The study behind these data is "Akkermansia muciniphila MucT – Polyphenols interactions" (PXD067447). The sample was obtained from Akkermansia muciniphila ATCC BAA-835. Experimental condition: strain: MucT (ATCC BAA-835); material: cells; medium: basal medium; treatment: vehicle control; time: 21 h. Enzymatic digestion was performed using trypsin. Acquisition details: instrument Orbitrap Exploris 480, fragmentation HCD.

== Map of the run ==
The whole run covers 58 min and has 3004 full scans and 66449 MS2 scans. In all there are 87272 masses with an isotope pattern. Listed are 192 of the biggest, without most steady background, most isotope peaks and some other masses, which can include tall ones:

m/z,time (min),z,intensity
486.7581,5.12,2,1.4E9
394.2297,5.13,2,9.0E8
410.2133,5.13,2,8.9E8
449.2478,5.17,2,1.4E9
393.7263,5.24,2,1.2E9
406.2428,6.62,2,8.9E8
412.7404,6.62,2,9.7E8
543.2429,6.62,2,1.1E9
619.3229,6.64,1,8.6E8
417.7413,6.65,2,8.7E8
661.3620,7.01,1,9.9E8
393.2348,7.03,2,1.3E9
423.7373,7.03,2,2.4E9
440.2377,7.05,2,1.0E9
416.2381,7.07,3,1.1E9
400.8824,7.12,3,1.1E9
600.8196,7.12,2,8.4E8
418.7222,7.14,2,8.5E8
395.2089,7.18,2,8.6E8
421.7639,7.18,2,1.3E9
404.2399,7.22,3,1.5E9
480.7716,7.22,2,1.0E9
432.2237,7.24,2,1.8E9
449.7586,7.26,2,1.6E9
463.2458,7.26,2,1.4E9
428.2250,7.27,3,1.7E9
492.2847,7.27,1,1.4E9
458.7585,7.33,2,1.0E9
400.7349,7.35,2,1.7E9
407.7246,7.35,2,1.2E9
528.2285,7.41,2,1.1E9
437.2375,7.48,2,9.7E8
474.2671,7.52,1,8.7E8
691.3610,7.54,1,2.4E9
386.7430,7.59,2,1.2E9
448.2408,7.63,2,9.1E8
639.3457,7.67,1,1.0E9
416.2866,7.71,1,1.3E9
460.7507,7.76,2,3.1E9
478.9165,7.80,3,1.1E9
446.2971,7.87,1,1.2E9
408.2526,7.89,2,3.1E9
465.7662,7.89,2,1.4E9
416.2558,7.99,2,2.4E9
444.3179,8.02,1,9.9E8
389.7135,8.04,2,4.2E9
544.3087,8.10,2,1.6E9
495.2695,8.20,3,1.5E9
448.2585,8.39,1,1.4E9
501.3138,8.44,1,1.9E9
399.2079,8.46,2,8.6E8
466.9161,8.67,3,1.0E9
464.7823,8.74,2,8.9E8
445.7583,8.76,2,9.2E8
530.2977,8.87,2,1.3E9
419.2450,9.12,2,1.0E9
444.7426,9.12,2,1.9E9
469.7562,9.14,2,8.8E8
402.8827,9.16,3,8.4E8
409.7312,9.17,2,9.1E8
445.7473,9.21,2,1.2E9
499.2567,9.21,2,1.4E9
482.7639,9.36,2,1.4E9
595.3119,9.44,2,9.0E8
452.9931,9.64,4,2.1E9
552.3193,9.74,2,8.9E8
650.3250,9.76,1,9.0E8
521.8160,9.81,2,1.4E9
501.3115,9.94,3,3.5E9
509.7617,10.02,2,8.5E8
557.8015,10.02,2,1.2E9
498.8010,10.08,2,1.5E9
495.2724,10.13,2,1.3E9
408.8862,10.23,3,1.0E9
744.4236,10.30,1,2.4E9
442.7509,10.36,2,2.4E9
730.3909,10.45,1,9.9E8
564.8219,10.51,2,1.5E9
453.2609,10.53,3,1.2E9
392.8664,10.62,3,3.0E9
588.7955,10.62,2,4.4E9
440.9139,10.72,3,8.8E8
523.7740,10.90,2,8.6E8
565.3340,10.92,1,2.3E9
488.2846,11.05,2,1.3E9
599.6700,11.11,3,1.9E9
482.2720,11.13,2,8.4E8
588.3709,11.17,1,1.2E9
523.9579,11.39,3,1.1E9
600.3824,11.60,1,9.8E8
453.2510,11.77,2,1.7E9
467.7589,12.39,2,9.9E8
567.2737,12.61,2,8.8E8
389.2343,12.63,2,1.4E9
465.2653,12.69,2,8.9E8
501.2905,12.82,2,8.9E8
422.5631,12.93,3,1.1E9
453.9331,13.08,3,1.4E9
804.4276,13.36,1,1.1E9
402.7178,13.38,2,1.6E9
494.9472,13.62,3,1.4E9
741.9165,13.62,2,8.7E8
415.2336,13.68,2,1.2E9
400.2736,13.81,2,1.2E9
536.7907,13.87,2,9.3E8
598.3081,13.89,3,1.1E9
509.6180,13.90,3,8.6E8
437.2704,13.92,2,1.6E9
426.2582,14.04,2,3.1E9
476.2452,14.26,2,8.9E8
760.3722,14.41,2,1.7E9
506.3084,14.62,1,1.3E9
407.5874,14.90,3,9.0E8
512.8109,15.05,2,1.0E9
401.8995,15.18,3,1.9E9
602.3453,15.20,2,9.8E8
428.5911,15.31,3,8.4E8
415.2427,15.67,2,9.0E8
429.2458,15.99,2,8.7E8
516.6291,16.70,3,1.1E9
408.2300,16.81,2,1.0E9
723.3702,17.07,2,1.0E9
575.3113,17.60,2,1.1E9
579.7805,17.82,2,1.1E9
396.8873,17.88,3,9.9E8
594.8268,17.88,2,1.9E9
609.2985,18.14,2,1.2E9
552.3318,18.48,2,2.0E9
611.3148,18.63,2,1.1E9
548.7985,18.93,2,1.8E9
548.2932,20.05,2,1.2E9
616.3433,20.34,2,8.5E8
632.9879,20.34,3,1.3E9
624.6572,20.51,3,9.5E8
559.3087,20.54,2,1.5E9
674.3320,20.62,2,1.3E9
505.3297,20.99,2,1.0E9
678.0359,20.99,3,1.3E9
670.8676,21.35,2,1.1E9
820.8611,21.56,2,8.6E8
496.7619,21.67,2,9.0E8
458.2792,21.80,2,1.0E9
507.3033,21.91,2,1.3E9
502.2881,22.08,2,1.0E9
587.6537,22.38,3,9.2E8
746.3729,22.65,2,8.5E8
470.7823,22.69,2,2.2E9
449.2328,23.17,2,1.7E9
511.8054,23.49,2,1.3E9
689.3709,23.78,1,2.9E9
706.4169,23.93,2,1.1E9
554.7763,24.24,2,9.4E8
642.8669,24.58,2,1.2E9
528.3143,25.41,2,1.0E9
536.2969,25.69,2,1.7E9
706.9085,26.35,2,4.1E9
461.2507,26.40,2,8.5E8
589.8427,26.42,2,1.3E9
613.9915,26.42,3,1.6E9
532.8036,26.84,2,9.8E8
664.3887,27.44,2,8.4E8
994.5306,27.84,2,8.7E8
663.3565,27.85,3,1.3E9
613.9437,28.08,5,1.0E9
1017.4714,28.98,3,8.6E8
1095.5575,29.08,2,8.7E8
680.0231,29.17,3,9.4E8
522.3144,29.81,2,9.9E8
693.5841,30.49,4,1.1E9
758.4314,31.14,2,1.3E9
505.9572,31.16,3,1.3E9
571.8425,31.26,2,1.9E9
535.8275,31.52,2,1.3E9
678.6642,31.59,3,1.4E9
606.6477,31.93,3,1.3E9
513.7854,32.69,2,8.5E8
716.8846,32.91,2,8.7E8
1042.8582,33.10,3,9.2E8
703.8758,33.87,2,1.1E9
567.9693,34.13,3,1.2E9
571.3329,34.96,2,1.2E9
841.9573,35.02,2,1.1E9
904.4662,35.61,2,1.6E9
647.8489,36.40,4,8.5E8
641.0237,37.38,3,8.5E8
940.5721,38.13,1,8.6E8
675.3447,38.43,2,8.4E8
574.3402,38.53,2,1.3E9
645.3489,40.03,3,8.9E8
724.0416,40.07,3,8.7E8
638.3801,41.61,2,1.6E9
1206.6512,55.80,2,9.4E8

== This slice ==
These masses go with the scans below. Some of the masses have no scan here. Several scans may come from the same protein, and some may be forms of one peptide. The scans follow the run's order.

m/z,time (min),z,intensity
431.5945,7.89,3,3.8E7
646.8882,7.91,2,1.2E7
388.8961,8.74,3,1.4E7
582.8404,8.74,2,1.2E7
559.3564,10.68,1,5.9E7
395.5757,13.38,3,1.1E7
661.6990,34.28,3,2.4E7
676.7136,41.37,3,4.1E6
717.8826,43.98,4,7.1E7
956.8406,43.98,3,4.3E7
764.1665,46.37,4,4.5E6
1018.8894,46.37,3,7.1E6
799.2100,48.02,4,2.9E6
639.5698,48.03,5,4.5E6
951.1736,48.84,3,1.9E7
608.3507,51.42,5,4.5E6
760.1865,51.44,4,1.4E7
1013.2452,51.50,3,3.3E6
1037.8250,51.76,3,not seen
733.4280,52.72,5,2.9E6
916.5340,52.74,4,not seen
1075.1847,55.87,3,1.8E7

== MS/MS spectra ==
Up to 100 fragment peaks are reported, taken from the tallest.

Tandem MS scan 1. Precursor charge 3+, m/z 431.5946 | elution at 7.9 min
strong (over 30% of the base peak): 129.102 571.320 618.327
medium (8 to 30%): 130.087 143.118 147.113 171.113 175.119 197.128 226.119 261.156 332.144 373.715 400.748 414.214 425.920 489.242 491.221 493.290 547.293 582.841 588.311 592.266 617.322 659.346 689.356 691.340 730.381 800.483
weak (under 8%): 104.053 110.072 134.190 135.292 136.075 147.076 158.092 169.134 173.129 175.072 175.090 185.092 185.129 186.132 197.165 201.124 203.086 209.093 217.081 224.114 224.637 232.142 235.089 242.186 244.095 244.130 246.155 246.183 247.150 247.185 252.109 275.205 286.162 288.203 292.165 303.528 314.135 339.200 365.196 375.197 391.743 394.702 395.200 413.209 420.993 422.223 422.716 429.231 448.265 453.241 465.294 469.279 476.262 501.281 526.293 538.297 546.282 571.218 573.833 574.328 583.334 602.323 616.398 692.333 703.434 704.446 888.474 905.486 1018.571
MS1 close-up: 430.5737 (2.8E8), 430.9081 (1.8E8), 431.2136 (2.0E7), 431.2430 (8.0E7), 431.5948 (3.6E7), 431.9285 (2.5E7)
Interpreted peaks:
- y1, 147.113
- y2, 275.205
- y5, 616.398
- y6, 703.434
- y7, 800.483
- y7^2, 400.748
- y8^2, 469.279
- y9^2, 526.293
- y10^2, 582.841
- b2, 242.186
- b4, 493.290
- b4^2, 247.150
- b8, 905.486
- b8^2, 453.241
- b9, 1018.571
- b10^2, 573.833
- y1-H2O, 129.102
- y1-NH3, 130.087
- y7-H2O^2, 391.743
- y10-NH3^2, 574.328
- b3-NH3, 339.200
- b4-NH3, 476.262
- b7-H2O^2, 394.702
- b7-NH3^2, 395.200
- b8-NH3, 888.474
- b9-NH3^2, 501.281
- a4, 465.294
- parent-NH3^3, 425.920
- int. PSE, 314.135
- int. INH, 365.196
- int. SEVL, 429.231
- imm. H, 110.072
Leading candidate: KINHPSEVLKK
Certainty: confident
Probable co-eluting peptide: SSSLNEAR, charge 2, m/z 432.21; its peaks: b2 175.072, y1 175.119, y2 246.155, y3 375.197, y4 489.242, y5 602.323, y6 689.356

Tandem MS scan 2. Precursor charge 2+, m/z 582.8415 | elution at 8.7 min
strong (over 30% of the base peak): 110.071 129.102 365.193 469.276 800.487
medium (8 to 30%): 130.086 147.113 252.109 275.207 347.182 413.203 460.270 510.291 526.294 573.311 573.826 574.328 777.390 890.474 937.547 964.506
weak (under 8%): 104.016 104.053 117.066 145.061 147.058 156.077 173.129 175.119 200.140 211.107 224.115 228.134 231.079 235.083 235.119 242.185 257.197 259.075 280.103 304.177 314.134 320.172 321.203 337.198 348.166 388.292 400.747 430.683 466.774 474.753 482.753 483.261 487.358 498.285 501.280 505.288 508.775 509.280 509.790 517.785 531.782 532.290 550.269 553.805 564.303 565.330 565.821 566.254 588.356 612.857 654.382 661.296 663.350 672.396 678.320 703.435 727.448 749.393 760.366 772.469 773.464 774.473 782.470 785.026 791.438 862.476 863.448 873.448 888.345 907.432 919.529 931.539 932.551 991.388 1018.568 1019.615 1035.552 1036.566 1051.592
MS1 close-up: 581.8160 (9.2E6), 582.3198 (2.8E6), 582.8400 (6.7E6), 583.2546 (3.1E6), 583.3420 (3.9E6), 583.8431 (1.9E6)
Relative to scan 1, this peptide measures about 128.09 Da lighter. The peaks in common include scan 1's y1, y2, y6, y7, y7^2, y8^2 and y9^2. Moved by the same mass, divided by the ion's charge: scan 1's b4 to 365.193 (b3 here), b8 to 777.390 (b7 here), b9 to 890.474 (b8 here), b10^2 to 509.790 (b9^2 here).
Interpreted peaks:
- y1, 147.113
- y2, 275.207
- y3, 388.292
- y4, 487.358
- y6, 703.435
- y7, 800.487
- y7^2, 400.747
- y8, 937.547
- y8^2, 469.276
- y9, 1051.592
- y9^2, 526.294
- b2, 228.134
- b3, 365.193
- b6, 678.320
- b7, 777.390
- b8, 890.474
- b9, 1018.568
- b9^2, 509.790
- y1-H2O, 129.102
- y1-NH3, 130.086
- y2-H2O, 257.197
- y7-H2O, 782.470
- y8-H2O, 919.529
- y8-H2O^2, 460.270
- y9-NH3^2, 517.785
- b2-NH3, 211.107
- b3-H2O, 347.182
- b3-NH3, 348.166
- b6-NH3, 661.296
- b7-NH3, 760.366
- b8-NH3, 873.448
- a2, 200.140
- a3, 337.198
- a7, 749.393
- a8, 862.476
- parent-NH3^2, 574.328
- int. NH-CO, 224.115
- int. HP, 235.119
- int. LK, 242.185
- int. NH, 252.109
- int. PSE, 314.134
- int. PSEV, 413.203
- int. PSEVLK, 654.382
- imm. H, 110.071
Leading candidate: INHPSEVLKK
Certainty: confident

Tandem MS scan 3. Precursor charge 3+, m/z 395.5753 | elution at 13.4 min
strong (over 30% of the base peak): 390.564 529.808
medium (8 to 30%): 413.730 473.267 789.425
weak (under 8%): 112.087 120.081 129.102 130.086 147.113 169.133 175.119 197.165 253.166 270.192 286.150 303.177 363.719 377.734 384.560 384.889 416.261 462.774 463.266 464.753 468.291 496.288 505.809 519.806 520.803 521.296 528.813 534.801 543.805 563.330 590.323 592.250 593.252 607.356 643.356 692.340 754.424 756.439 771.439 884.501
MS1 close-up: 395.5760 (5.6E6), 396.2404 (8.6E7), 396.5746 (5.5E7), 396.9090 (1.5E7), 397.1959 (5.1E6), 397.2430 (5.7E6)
Interpreted peaks:
- y1, 147.113
- b2, 270.192
- b7^2, 413.730
- b8^2, 463.266
- b9^2, 519.806
- y1-H2O, 129.102
- y1-NH3, 130.086
- b2-NH3, 253.166
- int. ITRP, 468.291
- imm. R-NH3, 112.087
Leading candidate: RITRPSDVLK
Certainty: fairly confident

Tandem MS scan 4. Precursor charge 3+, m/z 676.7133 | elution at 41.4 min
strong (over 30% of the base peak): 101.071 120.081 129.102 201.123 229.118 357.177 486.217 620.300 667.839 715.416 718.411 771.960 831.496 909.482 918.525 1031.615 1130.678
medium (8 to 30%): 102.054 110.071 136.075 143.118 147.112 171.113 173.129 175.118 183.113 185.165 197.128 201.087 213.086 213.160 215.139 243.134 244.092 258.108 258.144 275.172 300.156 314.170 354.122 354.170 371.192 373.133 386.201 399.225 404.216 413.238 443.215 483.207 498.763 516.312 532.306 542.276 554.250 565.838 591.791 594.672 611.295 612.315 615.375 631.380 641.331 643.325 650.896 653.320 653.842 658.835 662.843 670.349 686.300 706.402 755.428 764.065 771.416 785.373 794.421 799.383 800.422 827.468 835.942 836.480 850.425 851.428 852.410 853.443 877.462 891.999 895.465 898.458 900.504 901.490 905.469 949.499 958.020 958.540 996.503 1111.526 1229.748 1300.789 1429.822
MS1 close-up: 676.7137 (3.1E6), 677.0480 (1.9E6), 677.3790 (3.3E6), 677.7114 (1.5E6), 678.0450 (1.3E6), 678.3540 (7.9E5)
Interpreted peaks:
- y1, 147.112
- y2, 275.172
- y3, 404.216
- y4, 532.306
- y5, 631.380
- y6, 718.411
- y7, 831.496
- y8, 918.525
- y9, 1031.615
- y9^2, 516.312
- y10, 1130.678
- y10^2, 565.838
- y11, 1229.748
- y11^2, 615.375
- y12, 1300.789
- y12^2, 650.896
- y13, 1429.822
- y13^2, 715.416
- y14^2, 771.960
- y15^2, 836.480
- y16^2, 900.504
- y17^2, 958.020
- b2, 229.118
- b3, 357.177
- b4, 486.217
- b7, 799.383
- b8, 898.458
- y1-H2O, 129.102
- y2-NH3, 258.144
- y3-H2O, 386.201
- y8-NH3, 901.490
- y13-H2O^2, 706.402
- y15-H2O^2, 827.468
- y16-NH3^2, 891.999
- y17-NH3^2, 949.499
- a2, 201.123
- int. AV-CO, 143.118
- int. AV, 171.113
- int. VL-CO, 185.165
- int. EA, 201.087
- int. VL, 213.160
- int. EI-CO, 215.139
- int. EI, 243.134
- int. DQ, 244.092
- int. QE, 258.108
- int. EAV, 300.156
- int. IEA, 314.170
- int. QEI, 371.192
- int. DQE, 373.133
- int. EAVV, 399.225
- int. IEAV, 413.238
- int. EIEA, 443.215
- imm. Q, 101.071
- imm. E, 102.054
Leading candidate: LDQEIEAVVLSISVKEQK
Certainty: confident

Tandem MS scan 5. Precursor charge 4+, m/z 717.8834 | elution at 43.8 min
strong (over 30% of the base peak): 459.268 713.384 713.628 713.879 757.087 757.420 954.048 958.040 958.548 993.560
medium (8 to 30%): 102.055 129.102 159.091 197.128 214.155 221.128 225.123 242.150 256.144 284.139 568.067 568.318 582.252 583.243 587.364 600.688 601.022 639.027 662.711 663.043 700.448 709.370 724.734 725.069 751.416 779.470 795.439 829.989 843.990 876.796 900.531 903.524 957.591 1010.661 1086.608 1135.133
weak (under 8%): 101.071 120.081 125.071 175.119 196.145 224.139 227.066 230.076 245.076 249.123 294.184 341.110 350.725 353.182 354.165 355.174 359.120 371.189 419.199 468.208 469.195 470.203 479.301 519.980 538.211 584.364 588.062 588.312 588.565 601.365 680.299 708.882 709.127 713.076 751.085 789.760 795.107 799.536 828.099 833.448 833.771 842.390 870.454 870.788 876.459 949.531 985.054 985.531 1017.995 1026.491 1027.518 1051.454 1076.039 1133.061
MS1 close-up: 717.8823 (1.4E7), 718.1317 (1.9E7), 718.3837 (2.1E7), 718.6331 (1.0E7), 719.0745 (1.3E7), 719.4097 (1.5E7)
Interpreted peaks:
- y1, 175.119
- y4, 459.268
- y5, 587.364
- y5^2, 294.184
- y6, 700.448
- y6^2, 350.725
- y9, 957.591
- y9^2, 479.301
- y11^2, 584.364
- y14^2, 779.470
- y14^3, 519.980
- y15^2, 843.990
- y16^2, 900.531
- y16^3, 600.688
- y17^2, 958.040
- y17^3, 639.027
- y18^2, 993.560
- y18^3, 662.711
- y19^2, 1086.608
- y19^3, 724.734
- y20^2, 1135.133
- y20^3, 757.087
- y21^3, 795.107
- y22^3, 833.448
- y23^3, 876.459
- b2, 242.150
- b3, 371.189
- y17-NH3^2, 949.531
- y18-NH3^2, 985.054
- b2-H2O, 224.139
- b2-NH3, 225.123
- b3-H2O, 353.182
- b3-NH3, 354.165
- b4-H2O, 468.208
- b4-NH3, 469.195
- b5-H2O, 582.252
- b5-NH3, 583.243
- b6-NH3, 680.299
- b9-H2O, 1051.454
- b14-H2O^2, 842.390
- b18-H2O^2, 1026.491
- b19-H2O^2, 1076.039
- b20-NH3^2, 1133.061
- a1, 101.071
- a2, 214.155
- parent-H2O^4, 713.384
- parent-NH3^4, 713.628
- int. ED-H2O, 227.066
- int. DN, 230.076
- int. ED, 245.076
- int. PW-CO, 256.144
- int. PW, 284.139
- int. EDN-H2O, 341.110
- int. PWA, 355.174
- int. EDN, 359.120
- int. PWAD, 470.203
- imm. E, 102.055
- imm. F, 120.081
- imm. W, 159.091
- y16^3 iso1, 601.022
- y18^3 iso1, 663.043
- parent-NH3^4 iso1, 713.879
- y19^3 iso1, 725.069
- y20^3 iso1, 757.420
- y21^3 iso1, 795.439
- y23^3 iso1, 876.796
- y17^2 iso1, 958.548
Leading candidate: QLEDNPWADIESRFPIGTVIKGQVR
Certainty: confident

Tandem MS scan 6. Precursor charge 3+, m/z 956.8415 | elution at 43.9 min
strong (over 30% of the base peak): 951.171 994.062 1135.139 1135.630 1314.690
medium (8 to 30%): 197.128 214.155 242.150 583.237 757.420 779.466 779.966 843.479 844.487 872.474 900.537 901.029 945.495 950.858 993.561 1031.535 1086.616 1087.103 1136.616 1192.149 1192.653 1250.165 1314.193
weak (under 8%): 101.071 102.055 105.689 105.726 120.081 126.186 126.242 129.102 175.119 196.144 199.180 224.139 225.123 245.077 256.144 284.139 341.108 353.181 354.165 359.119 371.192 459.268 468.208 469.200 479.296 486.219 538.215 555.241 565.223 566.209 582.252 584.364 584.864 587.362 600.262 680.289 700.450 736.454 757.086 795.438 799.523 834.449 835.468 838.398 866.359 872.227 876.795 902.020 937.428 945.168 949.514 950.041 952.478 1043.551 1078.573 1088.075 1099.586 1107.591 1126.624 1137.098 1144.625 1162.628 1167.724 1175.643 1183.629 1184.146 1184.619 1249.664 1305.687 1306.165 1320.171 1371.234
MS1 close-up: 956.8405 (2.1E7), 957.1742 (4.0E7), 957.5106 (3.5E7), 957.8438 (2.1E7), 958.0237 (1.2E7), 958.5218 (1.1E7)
The same neutral mass as scan 5, at another charge and at about the same time. Shared peaks include that scan's y4, y5, y6, y9^2, y11^2, y14^2, y16^2 and y18^2.
Interpreted peaks:
- y1, 175.119
- y4, 459.268
- y5, 587.362
- y6, 700.450
- y7, 799.523
- y9^2, 479.296
- y11, 1167.724
- y11^2, 584.364
- y14^2, 779.466
- y16^2, 900.537
- y18^2, 993.561
- y21^2, 1192.149
- y22^2, 1249.664
- y23^2, 1314.193
- b2, 242.150
- b3, 371.192
- b4, 486.219
- b5, 600.262
- y15-NH3^2, 835.468
- y20-NH3^2, 1126.624
- y21-NH3^2, 1183.629
- b2-H2O, 224.139
- b2-NH3, 225.123
- b3-H2O, 353.181
- b3-NH3, 354.165
- b4-H2O, 468.208
- b5-H2O, 582.252
- b5-NH3, 583.237
- b6-NH3, 680.289
- a1, 101.071
- a2, 214.155
- parent-NH3^3, 951.171
- int. EDN-H2O, 341.108
- int. EDN, 359.119
- imm. E, 102.055
- imm. F, 120.081
- y11^2 iso1, 584.864
- y14^2 iso1, 779.966
- y18^2 iso1, 994.062
- y21^2 iso1, 1192.653
Leading candidate: QLEDNPWADIESRFPIGTVIKGQVR
Certainty: confident
Probable co-eluting peptide: LLDPPLHEFLPQTKEQQLDLAQKIGMPVEVIMR, charge 4, m/z 957.52; its peaks: y7 843.479, y9 1031.535, y10 1144.625, b10 1175.643

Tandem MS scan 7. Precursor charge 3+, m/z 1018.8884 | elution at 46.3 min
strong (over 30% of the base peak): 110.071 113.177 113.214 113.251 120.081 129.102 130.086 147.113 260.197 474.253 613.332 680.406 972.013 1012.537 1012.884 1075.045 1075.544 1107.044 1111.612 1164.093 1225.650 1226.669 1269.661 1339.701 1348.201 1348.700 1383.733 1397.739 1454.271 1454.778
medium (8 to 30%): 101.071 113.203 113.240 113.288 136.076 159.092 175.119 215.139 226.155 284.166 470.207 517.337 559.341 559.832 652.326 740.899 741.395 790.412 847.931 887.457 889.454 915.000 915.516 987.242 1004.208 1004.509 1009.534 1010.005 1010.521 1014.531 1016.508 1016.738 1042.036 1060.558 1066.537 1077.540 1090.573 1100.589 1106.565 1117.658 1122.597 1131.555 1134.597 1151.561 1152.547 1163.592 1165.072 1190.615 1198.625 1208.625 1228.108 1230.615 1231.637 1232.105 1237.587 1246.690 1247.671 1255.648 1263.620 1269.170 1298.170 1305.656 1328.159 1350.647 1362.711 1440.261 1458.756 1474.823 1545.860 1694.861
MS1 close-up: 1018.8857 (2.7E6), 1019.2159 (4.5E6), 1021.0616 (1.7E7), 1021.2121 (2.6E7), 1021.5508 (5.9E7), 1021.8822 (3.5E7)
Interpreted peaks:
- y1, 147.113
- y2, 260.197
- y5, 517.337
- y10, 1117.658
- y10^2, 559.341
- y12^2, 680.406
- y13, 1474.823
- y14, 1545.860
- y16^2, 915.000
- y17^2, 972.013
- b10, 1111.612
- b11, 1225.650
- b11^2, 613.332
- b14^2, 790.412
- b15, 1694.861
- b15^2, 847.931
- b19^2, 1090.573
- b20^2, 1164.093
- b22^2, 1269.170
- b24^2, 1348.201
- b25^2, 1397.739
- b26^2, 1454.271
- y1-H2O, 129.102
- y1-NH3, 130.086
- b11-NH3, 1208.625
- b12-NH3, 1305.656
- b24-NH3^2, 1339.701
- parent-H2O^3, 1012.537
- parent-NH3^3, 1012.884
- int. PWAD, 470.207
- imm. Q, 101.071
- imm. F, 120.081
- imm. W, 159.092
- b22^2 iso1, 1269.661
- b24^2 iso1, 1348.700
- b26^2 iso1, 1454.778
Leading candidate: ISLGVRQLEDNPWADIESRFPIGTVIK at M+1
Certainty: fairly confident

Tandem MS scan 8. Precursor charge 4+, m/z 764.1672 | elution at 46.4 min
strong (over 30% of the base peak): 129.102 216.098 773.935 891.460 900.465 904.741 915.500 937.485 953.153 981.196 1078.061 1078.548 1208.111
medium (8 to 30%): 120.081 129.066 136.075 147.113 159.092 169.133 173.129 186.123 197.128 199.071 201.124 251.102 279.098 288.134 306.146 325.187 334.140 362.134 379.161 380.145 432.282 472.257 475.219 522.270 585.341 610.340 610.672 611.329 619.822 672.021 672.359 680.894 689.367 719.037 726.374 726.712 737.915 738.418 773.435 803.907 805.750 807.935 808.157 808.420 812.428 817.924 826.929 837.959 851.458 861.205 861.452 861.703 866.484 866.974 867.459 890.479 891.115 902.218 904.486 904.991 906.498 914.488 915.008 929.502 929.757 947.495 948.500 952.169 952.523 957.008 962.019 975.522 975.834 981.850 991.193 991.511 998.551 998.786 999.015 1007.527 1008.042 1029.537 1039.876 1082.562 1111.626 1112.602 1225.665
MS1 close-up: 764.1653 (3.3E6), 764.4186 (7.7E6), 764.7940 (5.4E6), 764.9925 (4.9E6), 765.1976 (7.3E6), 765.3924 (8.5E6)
Interpreted peaks:
- y1, 147.113
- y13^2, 737.915
- y14^2, 773.435
- y15^2, 866.484
- y16^2, 915.008
- y16^3, 610.340
- y18^2, 1029.537
- b2, 201.124
- b10, 1111.626
- b11, 1225.665
- b16^2, 904.486
- y1-H2O, 129.102
- y16-NH3^2, 906.498
- a2, 173.129
- imm. F, 120.081
- imm. W, 159.092
- y16^3 iso1, 610.672
- y14^2 iso1, 773.935
Leading candidate: ISLGVRQLEDNPWADIESRFPIGTVIK
Certainty: fairly confident

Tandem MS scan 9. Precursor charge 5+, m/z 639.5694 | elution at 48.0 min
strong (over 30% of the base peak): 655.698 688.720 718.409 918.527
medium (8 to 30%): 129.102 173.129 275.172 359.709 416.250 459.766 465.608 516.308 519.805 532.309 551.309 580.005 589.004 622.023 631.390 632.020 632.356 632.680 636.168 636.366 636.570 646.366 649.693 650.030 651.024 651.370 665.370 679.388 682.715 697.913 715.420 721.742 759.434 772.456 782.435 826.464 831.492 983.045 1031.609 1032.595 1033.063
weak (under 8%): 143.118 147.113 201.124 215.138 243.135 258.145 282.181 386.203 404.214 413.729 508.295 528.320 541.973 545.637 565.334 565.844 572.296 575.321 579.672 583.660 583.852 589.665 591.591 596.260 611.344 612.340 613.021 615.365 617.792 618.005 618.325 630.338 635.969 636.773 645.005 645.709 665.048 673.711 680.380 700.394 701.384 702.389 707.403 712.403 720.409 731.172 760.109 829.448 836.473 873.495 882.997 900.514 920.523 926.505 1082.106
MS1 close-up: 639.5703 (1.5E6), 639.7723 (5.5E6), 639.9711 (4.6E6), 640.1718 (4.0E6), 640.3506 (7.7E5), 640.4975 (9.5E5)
Against scan 4, this peptide measures about 1165.69 Da heavier. Shared peaks include that scan's y7, y8, y9, y9^2, y10^2, y13^2, y15^2 and y16^2.
Interpreted peaks:
- y1, 147.113
- y2, 275.172
- y3, 404.214
- y4, 532.309
- y6, 718.409
- y6^2, 359.709
- y7, 831.492
- y7^2, 416.250
- y8, 918.527
- y8^2, 459.766
- y9, 1031.609
- y9^2, 516.308
- y10^2, 565.844
- y13^2, 715.420
- y15^2, 836.473
- y16^2, 900.514
- b7^2, 413.729
- b9^2, 519.805
- b10^2, 583.852
- b12^2, 697.913
- b12^3, 465.608
- b13^3, 508.295
- b14^3, 551.309
- b15^2, 882.997
- b15^3, 589.004
- b16^3, 632.020
- b17^2, 983.045
- b17^3, 655.698
- b18^3, 688.720
- b19^2, 1082.106
- b19^3, 721.742
- b20^3, 759.434
- y1-H2O, 129.102
- y2-NH3, 258.145
- y3-H2O, 386.203
- y6-H2O, 700.394
- y6-NH3, 701.384
- b11-H2O^2, 631.390
- parent-H2O^5, 635.969
- parent-NH3^5, 636.168
- int. LS-CO, 173.129
- int. LS, 201.124
- int. IT, 215.138
- int. EI, 243.135
- b16^3 iso1, 632.356
- parent-NH3^5 iso1, 636.366
- parent-NH3^5 iso2, 636.570
- parent-NH3^5 iso3, 636.773
Leading candidate: RITRPSDVLKLDQEIEAVVLSISVKEQK
Certainty: confident

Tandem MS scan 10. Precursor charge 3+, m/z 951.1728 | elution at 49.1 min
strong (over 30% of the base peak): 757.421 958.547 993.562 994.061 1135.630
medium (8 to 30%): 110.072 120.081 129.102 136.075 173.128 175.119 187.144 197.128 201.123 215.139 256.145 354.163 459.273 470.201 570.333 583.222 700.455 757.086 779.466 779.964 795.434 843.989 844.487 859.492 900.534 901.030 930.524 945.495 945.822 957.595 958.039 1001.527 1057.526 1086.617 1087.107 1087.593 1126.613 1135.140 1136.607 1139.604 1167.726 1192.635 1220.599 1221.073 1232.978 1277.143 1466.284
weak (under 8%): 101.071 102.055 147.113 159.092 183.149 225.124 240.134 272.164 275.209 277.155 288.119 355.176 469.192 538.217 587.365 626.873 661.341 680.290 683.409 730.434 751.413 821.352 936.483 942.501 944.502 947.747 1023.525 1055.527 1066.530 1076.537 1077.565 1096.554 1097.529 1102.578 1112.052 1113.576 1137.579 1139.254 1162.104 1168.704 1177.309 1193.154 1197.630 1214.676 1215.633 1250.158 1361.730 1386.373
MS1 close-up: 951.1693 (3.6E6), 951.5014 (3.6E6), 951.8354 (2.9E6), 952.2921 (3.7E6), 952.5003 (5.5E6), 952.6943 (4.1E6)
Compared with scan 6, the neutral mass is about 17.01 Da lighter. Recurring here: scan 6's y1, y4, y5, y6, y11, y14^2, y16^2 and y18^2.
Interpreted peaks:
- y1, 175.119
- y4, 459.273
- y5, 587.365
- y6, 700.455
- y9, 957.595
- y11, 1167.726
- y14^2, 779.466
- y15^2, 843.989
- y16^2, 900.534
- y17^2, 958.039
- y18^2, 993.562
- y19^2, 1086.617
- y20^2, 1135.140
- b2, 225.124
- b3, 354.163
- b4, 469.192
- b6, 680.290
- b19^2, 1076.537
- y5-NH3, 570.333
- y6-NH3, 683.409
- y20-NH3^2, 1126.613
- y24-H2O^2, 1361.730
- a2, 197.128
- parent-NH3^3, 945.495
- int. IGT, 272.164
- int. PWA, 355.176
- imm. Q, 101.071
- imm. E, 102.055
- imm. F, 120.081
- imm. W, 159.092
- y14^2 iso1, 779.964
- y15^2 iso1, 844.487
- y16^2 iso1, 901.030
- parent-NH3^3 iso1, 945.822
- y18^2 iso1, 994.061
Leading candidate: [Gln->pyro-Glu]-QLEDNPWADIESRFPIGTVIKGQVR
Certainty: fairly confident

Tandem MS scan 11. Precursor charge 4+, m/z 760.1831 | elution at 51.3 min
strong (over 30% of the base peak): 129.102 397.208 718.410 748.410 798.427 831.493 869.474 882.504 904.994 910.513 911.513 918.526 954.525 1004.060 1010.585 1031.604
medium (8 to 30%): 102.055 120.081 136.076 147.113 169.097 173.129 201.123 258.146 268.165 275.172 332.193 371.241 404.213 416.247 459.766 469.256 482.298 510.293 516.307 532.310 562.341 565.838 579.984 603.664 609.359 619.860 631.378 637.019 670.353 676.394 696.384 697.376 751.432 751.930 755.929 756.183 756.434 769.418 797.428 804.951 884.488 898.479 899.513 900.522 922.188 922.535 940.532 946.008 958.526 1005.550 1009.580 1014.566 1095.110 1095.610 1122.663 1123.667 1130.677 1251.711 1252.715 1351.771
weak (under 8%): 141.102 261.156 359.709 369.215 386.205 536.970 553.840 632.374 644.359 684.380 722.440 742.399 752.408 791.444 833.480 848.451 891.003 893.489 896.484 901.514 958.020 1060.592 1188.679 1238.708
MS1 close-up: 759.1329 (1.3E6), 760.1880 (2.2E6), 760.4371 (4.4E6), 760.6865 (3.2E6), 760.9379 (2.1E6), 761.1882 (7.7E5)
Against scan 9, the neutral mass is about 156.11 Da lighter. The peaks in common include that scan's y6^2, y7, y7^2, y8, y8^2, y9, y9^2 and y10^2. Shifted by that mass, divided by the ion's charge: that scan's b12^2 to 619.860 (b11^2 here), b15^2 to 804.951 (b14^2 here), b15^3 to 536.970 (b14^3 here), b16^3 to 579.984 (b15^3 here), b17^2 to 904.994 (b16^2 here).
Interpreted peaks:
- y1, 147.113
- y2, 275.172
- y3, 404.213
- y4, 532.310
- y5, 631.378
- y6, 718.410
- y6^2, 359.709
- y7, 831.493
- y7^2, 416.247
- y8, 918.526
- y8^2, 459.766
- y9, 1031.604
- y9^2, 516.307
- y10, 1130.677
- y10^2, 565.838
- y17^2, 958.020
- y18^2, 1014.566
- b3, 371.241
- b6, 670.353
- b7, 769.418
- b8, 882.504
- b10^2, 562.341
- b11, 1238.708
- b11^2, 619.860
- b13^2, 748.410
- b14^2, 804.951
- b14^3, 536.970
- b15^2, 869.474
- b15^3, 579.984
- b16^2, 904.994
- b16^3, 603.664
- b17^2, 954.525
- b18^2, 1004.060
- b19^2, 1060.592
- y1-H2O, 129.102
- y2-NH3, 258.146
- y3-H2O, 386.205
- y18-H2O^2, 1005.550
- b16-NH3^2, 896.484
- b17-NH3^2, 946.008
- b20-H2O^2, 1095.110
- b20-NH3^2, 1095.610
- parent-NH3^4, 755.929
- int. LS-CO, 173.129
- int. LS, 201.123
- imm. E, 102.055
- parent-NH3^4 iso1, 756.183
- parent-NH3^4 iso2, 756.434
- y17^2 iso1, 958.526
Leading candidate: ITRPSDVLKLDQEIEAVVLSISVKEQK
Certainty: confident

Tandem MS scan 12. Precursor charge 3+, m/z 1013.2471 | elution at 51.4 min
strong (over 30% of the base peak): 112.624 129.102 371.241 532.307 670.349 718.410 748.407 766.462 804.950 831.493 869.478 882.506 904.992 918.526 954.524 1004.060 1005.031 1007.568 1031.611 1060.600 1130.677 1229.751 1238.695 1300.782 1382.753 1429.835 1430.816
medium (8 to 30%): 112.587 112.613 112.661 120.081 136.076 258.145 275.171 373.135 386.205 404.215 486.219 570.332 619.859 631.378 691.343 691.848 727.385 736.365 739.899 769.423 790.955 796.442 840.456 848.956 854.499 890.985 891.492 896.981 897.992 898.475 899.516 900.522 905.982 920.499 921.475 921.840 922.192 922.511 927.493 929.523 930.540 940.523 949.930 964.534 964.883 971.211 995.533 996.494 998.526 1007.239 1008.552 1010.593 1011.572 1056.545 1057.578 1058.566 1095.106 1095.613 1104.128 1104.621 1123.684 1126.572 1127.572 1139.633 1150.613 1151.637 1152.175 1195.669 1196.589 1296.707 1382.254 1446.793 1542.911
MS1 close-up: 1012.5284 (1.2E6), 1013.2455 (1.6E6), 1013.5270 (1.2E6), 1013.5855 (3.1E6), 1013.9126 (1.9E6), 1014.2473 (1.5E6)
Same neutral mass as scan 11, at another charge and at about the same time. Shared peaks include that scan's y3, y4, y5, y6, y7, y8, y9 and y10.
Interpreted peaks:
- y2, 275.171
- y3, 404.215
- y4, 532.307
- y5, 631.378
- y6, 718.410
- y7, 831.493
- y8, 918.526
- y9, 1031.611
- y10, 1130.677
- y11, 1229.751
- y12, 1300.782
- y13, 1429.835
- y14, 1542.911
- b3, 371.241
- b6, 670.349
- b7, 769.423
- b8, 882.506
- b9, 1010.593
- b10, 1123.684
- b11, 1238.695
- b11^2, 619.859
- b13^2, 748.407
- b14^2, 804.950
- b15^2, 869.478
- b16^2, 904.992
- b17^2, 954.524
- b18^2, 1004.060
- b19^2, 1060.600
- b20^2, 1104.128
- y1-H2O, 129.102
- y2-NH3, 258.145
- y3-H2O, 386.205
- b13-NH3^2, 739.899
- b14-NH3^2, 796.442
- b20-H2O^2, 1095.106
- b20-NH3^2, 1095.613
- b22-NH3^2, 1195.669
- parent-H2O^3, 1007.239
- parent-NH3^3, 1007.568
- int. DQE, 373.135
- int. LDQE, 486.219
- b20^2 iso1, 1104.621
Leading candidate: ITRPSDVLKLDQEIEAVVLSISVKEQK
Certainty: confident

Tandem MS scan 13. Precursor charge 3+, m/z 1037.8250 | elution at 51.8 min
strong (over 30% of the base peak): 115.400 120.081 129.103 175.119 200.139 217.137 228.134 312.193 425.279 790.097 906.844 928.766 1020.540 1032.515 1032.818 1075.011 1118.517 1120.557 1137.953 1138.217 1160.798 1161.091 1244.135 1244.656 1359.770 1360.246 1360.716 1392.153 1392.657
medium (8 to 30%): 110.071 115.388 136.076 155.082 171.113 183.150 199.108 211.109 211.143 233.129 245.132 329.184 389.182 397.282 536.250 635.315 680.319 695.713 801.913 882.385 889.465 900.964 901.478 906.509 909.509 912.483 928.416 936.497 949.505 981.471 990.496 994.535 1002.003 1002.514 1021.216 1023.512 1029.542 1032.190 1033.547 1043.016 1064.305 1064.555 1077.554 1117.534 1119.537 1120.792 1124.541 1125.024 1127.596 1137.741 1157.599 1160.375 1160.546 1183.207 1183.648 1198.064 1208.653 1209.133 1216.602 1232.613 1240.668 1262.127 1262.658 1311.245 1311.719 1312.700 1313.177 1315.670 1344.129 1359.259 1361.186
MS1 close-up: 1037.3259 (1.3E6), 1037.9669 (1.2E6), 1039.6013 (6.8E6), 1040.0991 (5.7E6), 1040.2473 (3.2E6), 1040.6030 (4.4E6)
Interpreted peaks:
- y1, 175.119
- y5, 680.319
- y7, 882.385
- y8, 981.471
- y9, 1118.517
- y19^2, 1075.011
- y20^2, 1124.541
- y21^2, 1198.064
- y25^2, 1392.153
- b2, 228.134
- b3, 329.184
- b10, 1020.540
- b12, 1262.658
- b23^2, 1216.602
- b2-NH3, 211.109
- b10-H2O, 1002.514
- b12-H2O, 1244.656
- a2, 200.139
- imm. H, 110.071
- imm. F, 120.081
- imm. Y, 136.076
- y25^2 iso1, 1392.657
Leading candidate: NLTPYGAFVGLEEGIDGM[Oxidation]IHVSDMSWTR
Certainty: fairly confident

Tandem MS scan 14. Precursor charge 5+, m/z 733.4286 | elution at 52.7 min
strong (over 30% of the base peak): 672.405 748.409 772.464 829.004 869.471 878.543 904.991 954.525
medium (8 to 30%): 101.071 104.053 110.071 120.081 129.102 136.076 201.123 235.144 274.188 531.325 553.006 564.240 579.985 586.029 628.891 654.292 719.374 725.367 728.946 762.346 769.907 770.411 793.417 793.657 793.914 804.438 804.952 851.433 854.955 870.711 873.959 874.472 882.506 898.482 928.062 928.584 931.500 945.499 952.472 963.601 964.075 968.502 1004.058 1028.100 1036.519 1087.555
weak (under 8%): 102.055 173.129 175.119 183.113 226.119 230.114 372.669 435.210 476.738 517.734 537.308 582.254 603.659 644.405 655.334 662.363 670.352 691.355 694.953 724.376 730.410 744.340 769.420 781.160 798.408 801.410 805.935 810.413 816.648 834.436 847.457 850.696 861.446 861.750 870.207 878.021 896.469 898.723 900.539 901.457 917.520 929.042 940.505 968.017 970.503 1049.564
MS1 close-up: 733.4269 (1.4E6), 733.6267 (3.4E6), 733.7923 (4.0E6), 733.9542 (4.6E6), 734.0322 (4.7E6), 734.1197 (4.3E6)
Relative to scan 12, the neutral mass is about 625.39 Da heavier. The peaks in common include scan 12's b7, b8, b13^2, b14^2, b15^2, b16^2, b17^2 and b18^2.
Interpreted peaks:
- y1, 175.119
- y2, 274.188
- y5, 531.325
- y6, 644.405
- y11^2, 628.891
- y12^2, 672.405
- y13^2, 728.946
- y14^2, 772.464
- y15^2, 829.004
- y15^3, 553.006
- y16^2, 878.543
- y16^3, 586.029
- y18^2, 963.601
- b6, 670.352
- b7, 769.420
- b8, 882.506
- b13^2, 748.409
- b14^2, 804.952
- b15^2, 869.471
- b15^3, 579.985
- b16^2, 904.991
- b16^3, 603.659
- b17^2, 954.525
- b18^2, 1004.058
- b5-H2O, 537.308
- b16-NH3^2, 896.469
- int. LS-CO, 173.129
- int. LS-H2O, 183.113
- int. LS, 201.123
- imm. Q, 101.071
- imm. E, 102.055
Leading candidate: ITRPSDVLKLDQEIEAVVLSISVKEQKISLGVR
Certainty: confident

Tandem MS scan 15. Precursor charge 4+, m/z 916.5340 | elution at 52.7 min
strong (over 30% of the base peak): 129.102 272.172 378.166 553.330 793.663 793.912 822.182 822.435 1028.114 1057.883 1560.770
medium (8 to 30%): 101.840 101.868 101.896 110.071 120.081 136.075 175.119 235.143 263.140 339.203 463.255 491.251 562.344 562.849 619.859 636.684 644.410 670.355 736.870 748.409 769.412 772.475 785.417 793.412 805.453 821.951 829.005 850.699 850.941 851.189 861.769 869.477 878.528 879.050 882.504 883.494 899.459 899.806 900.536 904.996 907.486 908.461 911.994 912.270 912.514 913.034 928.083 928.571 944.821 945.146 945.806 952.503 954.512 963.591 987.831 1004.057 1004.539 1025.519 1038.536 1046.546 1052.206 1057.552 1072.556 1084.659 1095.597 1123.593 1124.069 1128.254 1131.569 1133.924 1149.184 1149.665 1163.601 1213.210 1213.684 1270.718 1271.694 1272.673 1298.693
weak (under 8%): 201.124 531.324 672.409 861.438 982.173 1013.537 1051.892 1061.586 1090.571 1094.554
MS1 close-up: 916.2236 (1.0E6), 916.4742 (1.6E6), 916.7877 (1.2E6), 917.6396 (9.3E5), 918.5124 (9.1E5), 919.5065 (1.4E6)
The same neutral mass as scan 14, at another charge and at about the same time. Shared peaks include scan 14's y1, y5, y6, y12^2, y14^2, y15^2, y16^2 and y18^2.
Interpreted peaks:
- y1, 175.119
- y5, 531.324
- y6, 644.410
- y12^2, 672.409
- y14^2, 772.475
- y15^2, 829.005
- y16^2, 878.528
- y17^2, 928.083
- y18^2, 963.591
- y19^2, 1028.114
- y20^2, 1084.659
- y21^2, 1149.184
- y22^2, 1213.210
- y23^2, 1270.718
- b6, 670.355
- b7, 769.412
- b8, 882.504
- b10^2, 562.344
- b11^2, 619.859
- b13^2, 748.409
- b15^2, 869.477
- b16^2, 904.996
- b17^2, 954.512
- b17^3, 636.684
- b18^2, 1004.057
- b10-H2O^2, 553.330
- b20-NH3^2, 1095.597
- parent-NH3^4, 912.270
- b10^2 iso1, 562.849
- parent-NH3^4 iso1, 912.514
Leading candidate: ITRPSDVLKLDQEIEAVVLSISVKEQKISLGVR
Certainty: confident

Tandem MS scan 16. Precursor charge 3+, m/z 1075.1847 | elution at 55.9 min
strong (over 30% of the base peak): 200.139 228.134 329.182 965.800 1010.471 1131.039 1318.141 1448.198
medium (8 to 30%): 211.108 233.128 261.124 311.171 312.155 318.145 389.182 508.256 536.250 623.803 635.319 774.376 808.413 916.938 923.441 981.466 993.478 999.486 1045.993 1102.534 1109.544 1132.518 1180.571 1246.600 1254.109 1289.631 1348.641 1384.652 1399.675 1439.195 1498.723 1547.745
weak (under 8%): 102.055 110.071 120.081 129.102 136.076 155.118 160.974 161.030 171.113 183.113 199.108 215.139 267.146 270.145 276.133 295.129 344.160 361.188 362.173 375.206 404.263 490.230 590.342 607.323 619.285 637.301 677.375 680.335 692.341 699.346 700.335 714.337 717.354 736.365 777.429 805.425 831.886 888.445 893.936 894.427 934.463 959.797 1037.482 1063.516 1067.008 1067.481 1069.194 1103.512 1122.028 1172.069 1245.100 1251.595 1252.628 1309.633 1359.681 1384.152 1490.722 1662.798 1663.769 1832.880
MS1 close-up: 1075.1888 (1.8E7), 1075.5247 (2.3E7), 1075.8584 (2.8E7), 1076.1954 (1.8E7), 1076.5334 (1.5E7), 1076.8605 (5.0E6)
Relative to scan 13, this peptide measures about 112.08 Da heavier. The peaks in common include that scan's b2 and b3. Shifted by that mass, divided by the ion's charge: scan 13's y19^2 to 1131.039 (y20^2 here), y20^2 to 1180.571 (y21^2 here), y21^2 to 1254.109 (y22^2 here), y25^2 to 1448.198 (y26^2 here).
Interpreted peaks:
- y3, 404.263
- y4, 590.342
- y5, 677.375
- y6, 808.413
- y7, 923.441
- y8, 1010.471
- y9, 1109.544
- y10, 1246.600
- y10^2, 623.803
- y11, 1359.681
- y11^2, 680.335
- y12, 1490.722
- y13, 1547.745
- y13^2, 774.376
- y14, 1662.798
- y14^2, 831.886
- y15^2, 888.445
- y16, 1832.880
- y16^2, 916.938
- y17^2, 981.466
- y18^2, 1045.993
- y19^2, 1102.534
- y20^2, 1131.039
- y21^2, 1180.571
- y22^2, 1254.109
- y23^2, 1289.631
- y24^2, 1318.141
- y25^2, 1399.675
- y26^2, 1448.198
- y26^3, 965.800
- y27^2, 1498.723
- y27^3, 999.486
- b2, 228.134
- b3, 329.182
- b7, 717.354
- y1-H2O, 129.102
- y18-NH3^2, 1037.482
- y20-H2O^2, 1122.028
- y21-NH3^2, 1172.069
- y22-H2O^2, 1245.100
- y24-NH3^2, 1309.633
- y26-H2O^2, 1439.195
- b2-NH3, 211.108
- b3-H2O, 311.171
- b3-NH3, 312.155
- b7-H2O, 699.346
- b7-NH3, 700.335
- a2, 200.139
- parent-H2O^3, 1069.194
- int. GL, 171.113
- int. TP, 199.108
- int. LT, 215.139
- int. PY-CO, 233.128
- int. PY, 261.124
- int. GAF, 276.133
- int. PYG, 318.145
- int. TPY-H2O, 344.160
- int. TPY, 362.173
- int. GAFV, 375.206
- int. PYGA, 389.182
- int. PYGAF, 536.250
- int. PYGAFV, 635.319
- imm. E, 102.055
- imm. H, 110.071
- imm. F, 120.081
- imm. Y, 136.076
Leading candidate: NLTPYGAFVGLEEGIDGMIHVSDMSWTRK
Certainty: fairly confident

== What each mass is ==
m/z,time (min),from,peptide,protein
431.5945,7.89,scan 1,KINHPSEVLKK,30S ribosomal protein S1 (B2UME1)
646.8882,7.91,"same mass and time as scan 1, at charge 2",KINHPSEVLKK,30S ribosomal protein S1 (B2UME1)
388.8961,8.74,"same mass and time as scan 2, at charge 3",INHPSEVLKK,30S ribosomal protein S1 (B2UME1)
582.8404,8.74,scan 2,INHPSEVLKK,30S ribosomal protein S1 (B2UME1)
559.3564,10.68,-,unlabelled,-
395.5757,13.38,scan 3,RITRPSDVLK,30S ribosomal protein S1 (B2UME1)
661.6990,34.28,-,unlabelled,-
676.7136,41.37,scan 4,LDQEIEAVVLSISVKEQK,30S ribosomal protein S1 (B2UME1)
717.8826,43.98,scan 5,QLEDNPWADIESRFPIGTVIKGQVR,30S ribosomal protein S1 (B2UME1)
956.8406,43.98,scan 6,QLEDNPWADIESRFPIGTVIKGQVR,30S ribosomal protein S1 (B2UME1)
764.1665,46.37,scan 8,ISLGVRQLEDNPWADIESRFPIGTVIK,30S ribosomal protein S1 (B2UME1)
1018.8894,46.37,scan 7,ISLGVRQLEDNPWADIESRFPIGTVIK at M+1,30S ribosomal protein S1 (B2UME1)
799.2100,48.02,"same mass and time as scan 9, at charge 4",RITRPSDVLKLDQEIEAVVLSISVKEQK,30S ribosomal protein S1 (B2UME1)
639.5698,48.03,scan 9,RITRPSDVLKLDQEIEAVVLSISVKEQK,30S ribosomal protein S1 (B2UME1)
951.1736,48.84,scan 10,[Gln->pyro-Glu]-QLEDNPWADIESRFPIGTVIKGQVR,30S ribosomal protein S1 (B2UME1)
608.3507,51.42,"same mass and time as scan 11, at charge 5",ITRPSDVLKLDQEIEAVVLSISVKEQK,30S ribosomal protein S1 (B2UME1)
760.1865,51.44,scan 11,ITRPSDVLKLDQEIEAVVLSISVKEQK,30S ribosomal protein S1 (B2UME1)
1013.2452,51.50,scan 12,ITRPSDVLKLDQEIEAVVLSISVKEQK,30S ribosomal protein S1 (B2UME1)
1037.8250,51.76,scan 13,NLTPYGAFVGLEEGIDGM[Oxidation]IHVSDMSWTR,30S ribosomal protein S1 (B2UME1)
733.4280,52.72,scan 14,ITRPSDVLKLDQEIEAVVLSISVKEQKISLGVR,30S ribosomal protein S1 (B2UME1)
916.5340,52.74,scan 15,ITRPSDVLKLDQEIEAVVLSISVKEQKISLGVR,30S ribosomal protein S1 (B2UME1)
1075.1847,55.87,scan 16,NLTPYGAFVGLEEGIDGMIHVSDMSWTRK,30S ribosomal protein S1 (B2UME1)

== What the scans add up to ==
- Scans 1, 2, 3, 4, 5, 6, 7, 8, 9, 10, 11, 12, 13, 14, 15 and 16: 11 peptides of 30S ribosomal protein S1 (Amuc_0247, B2UME1). These scans cover residues 308-405 of its 562 residues.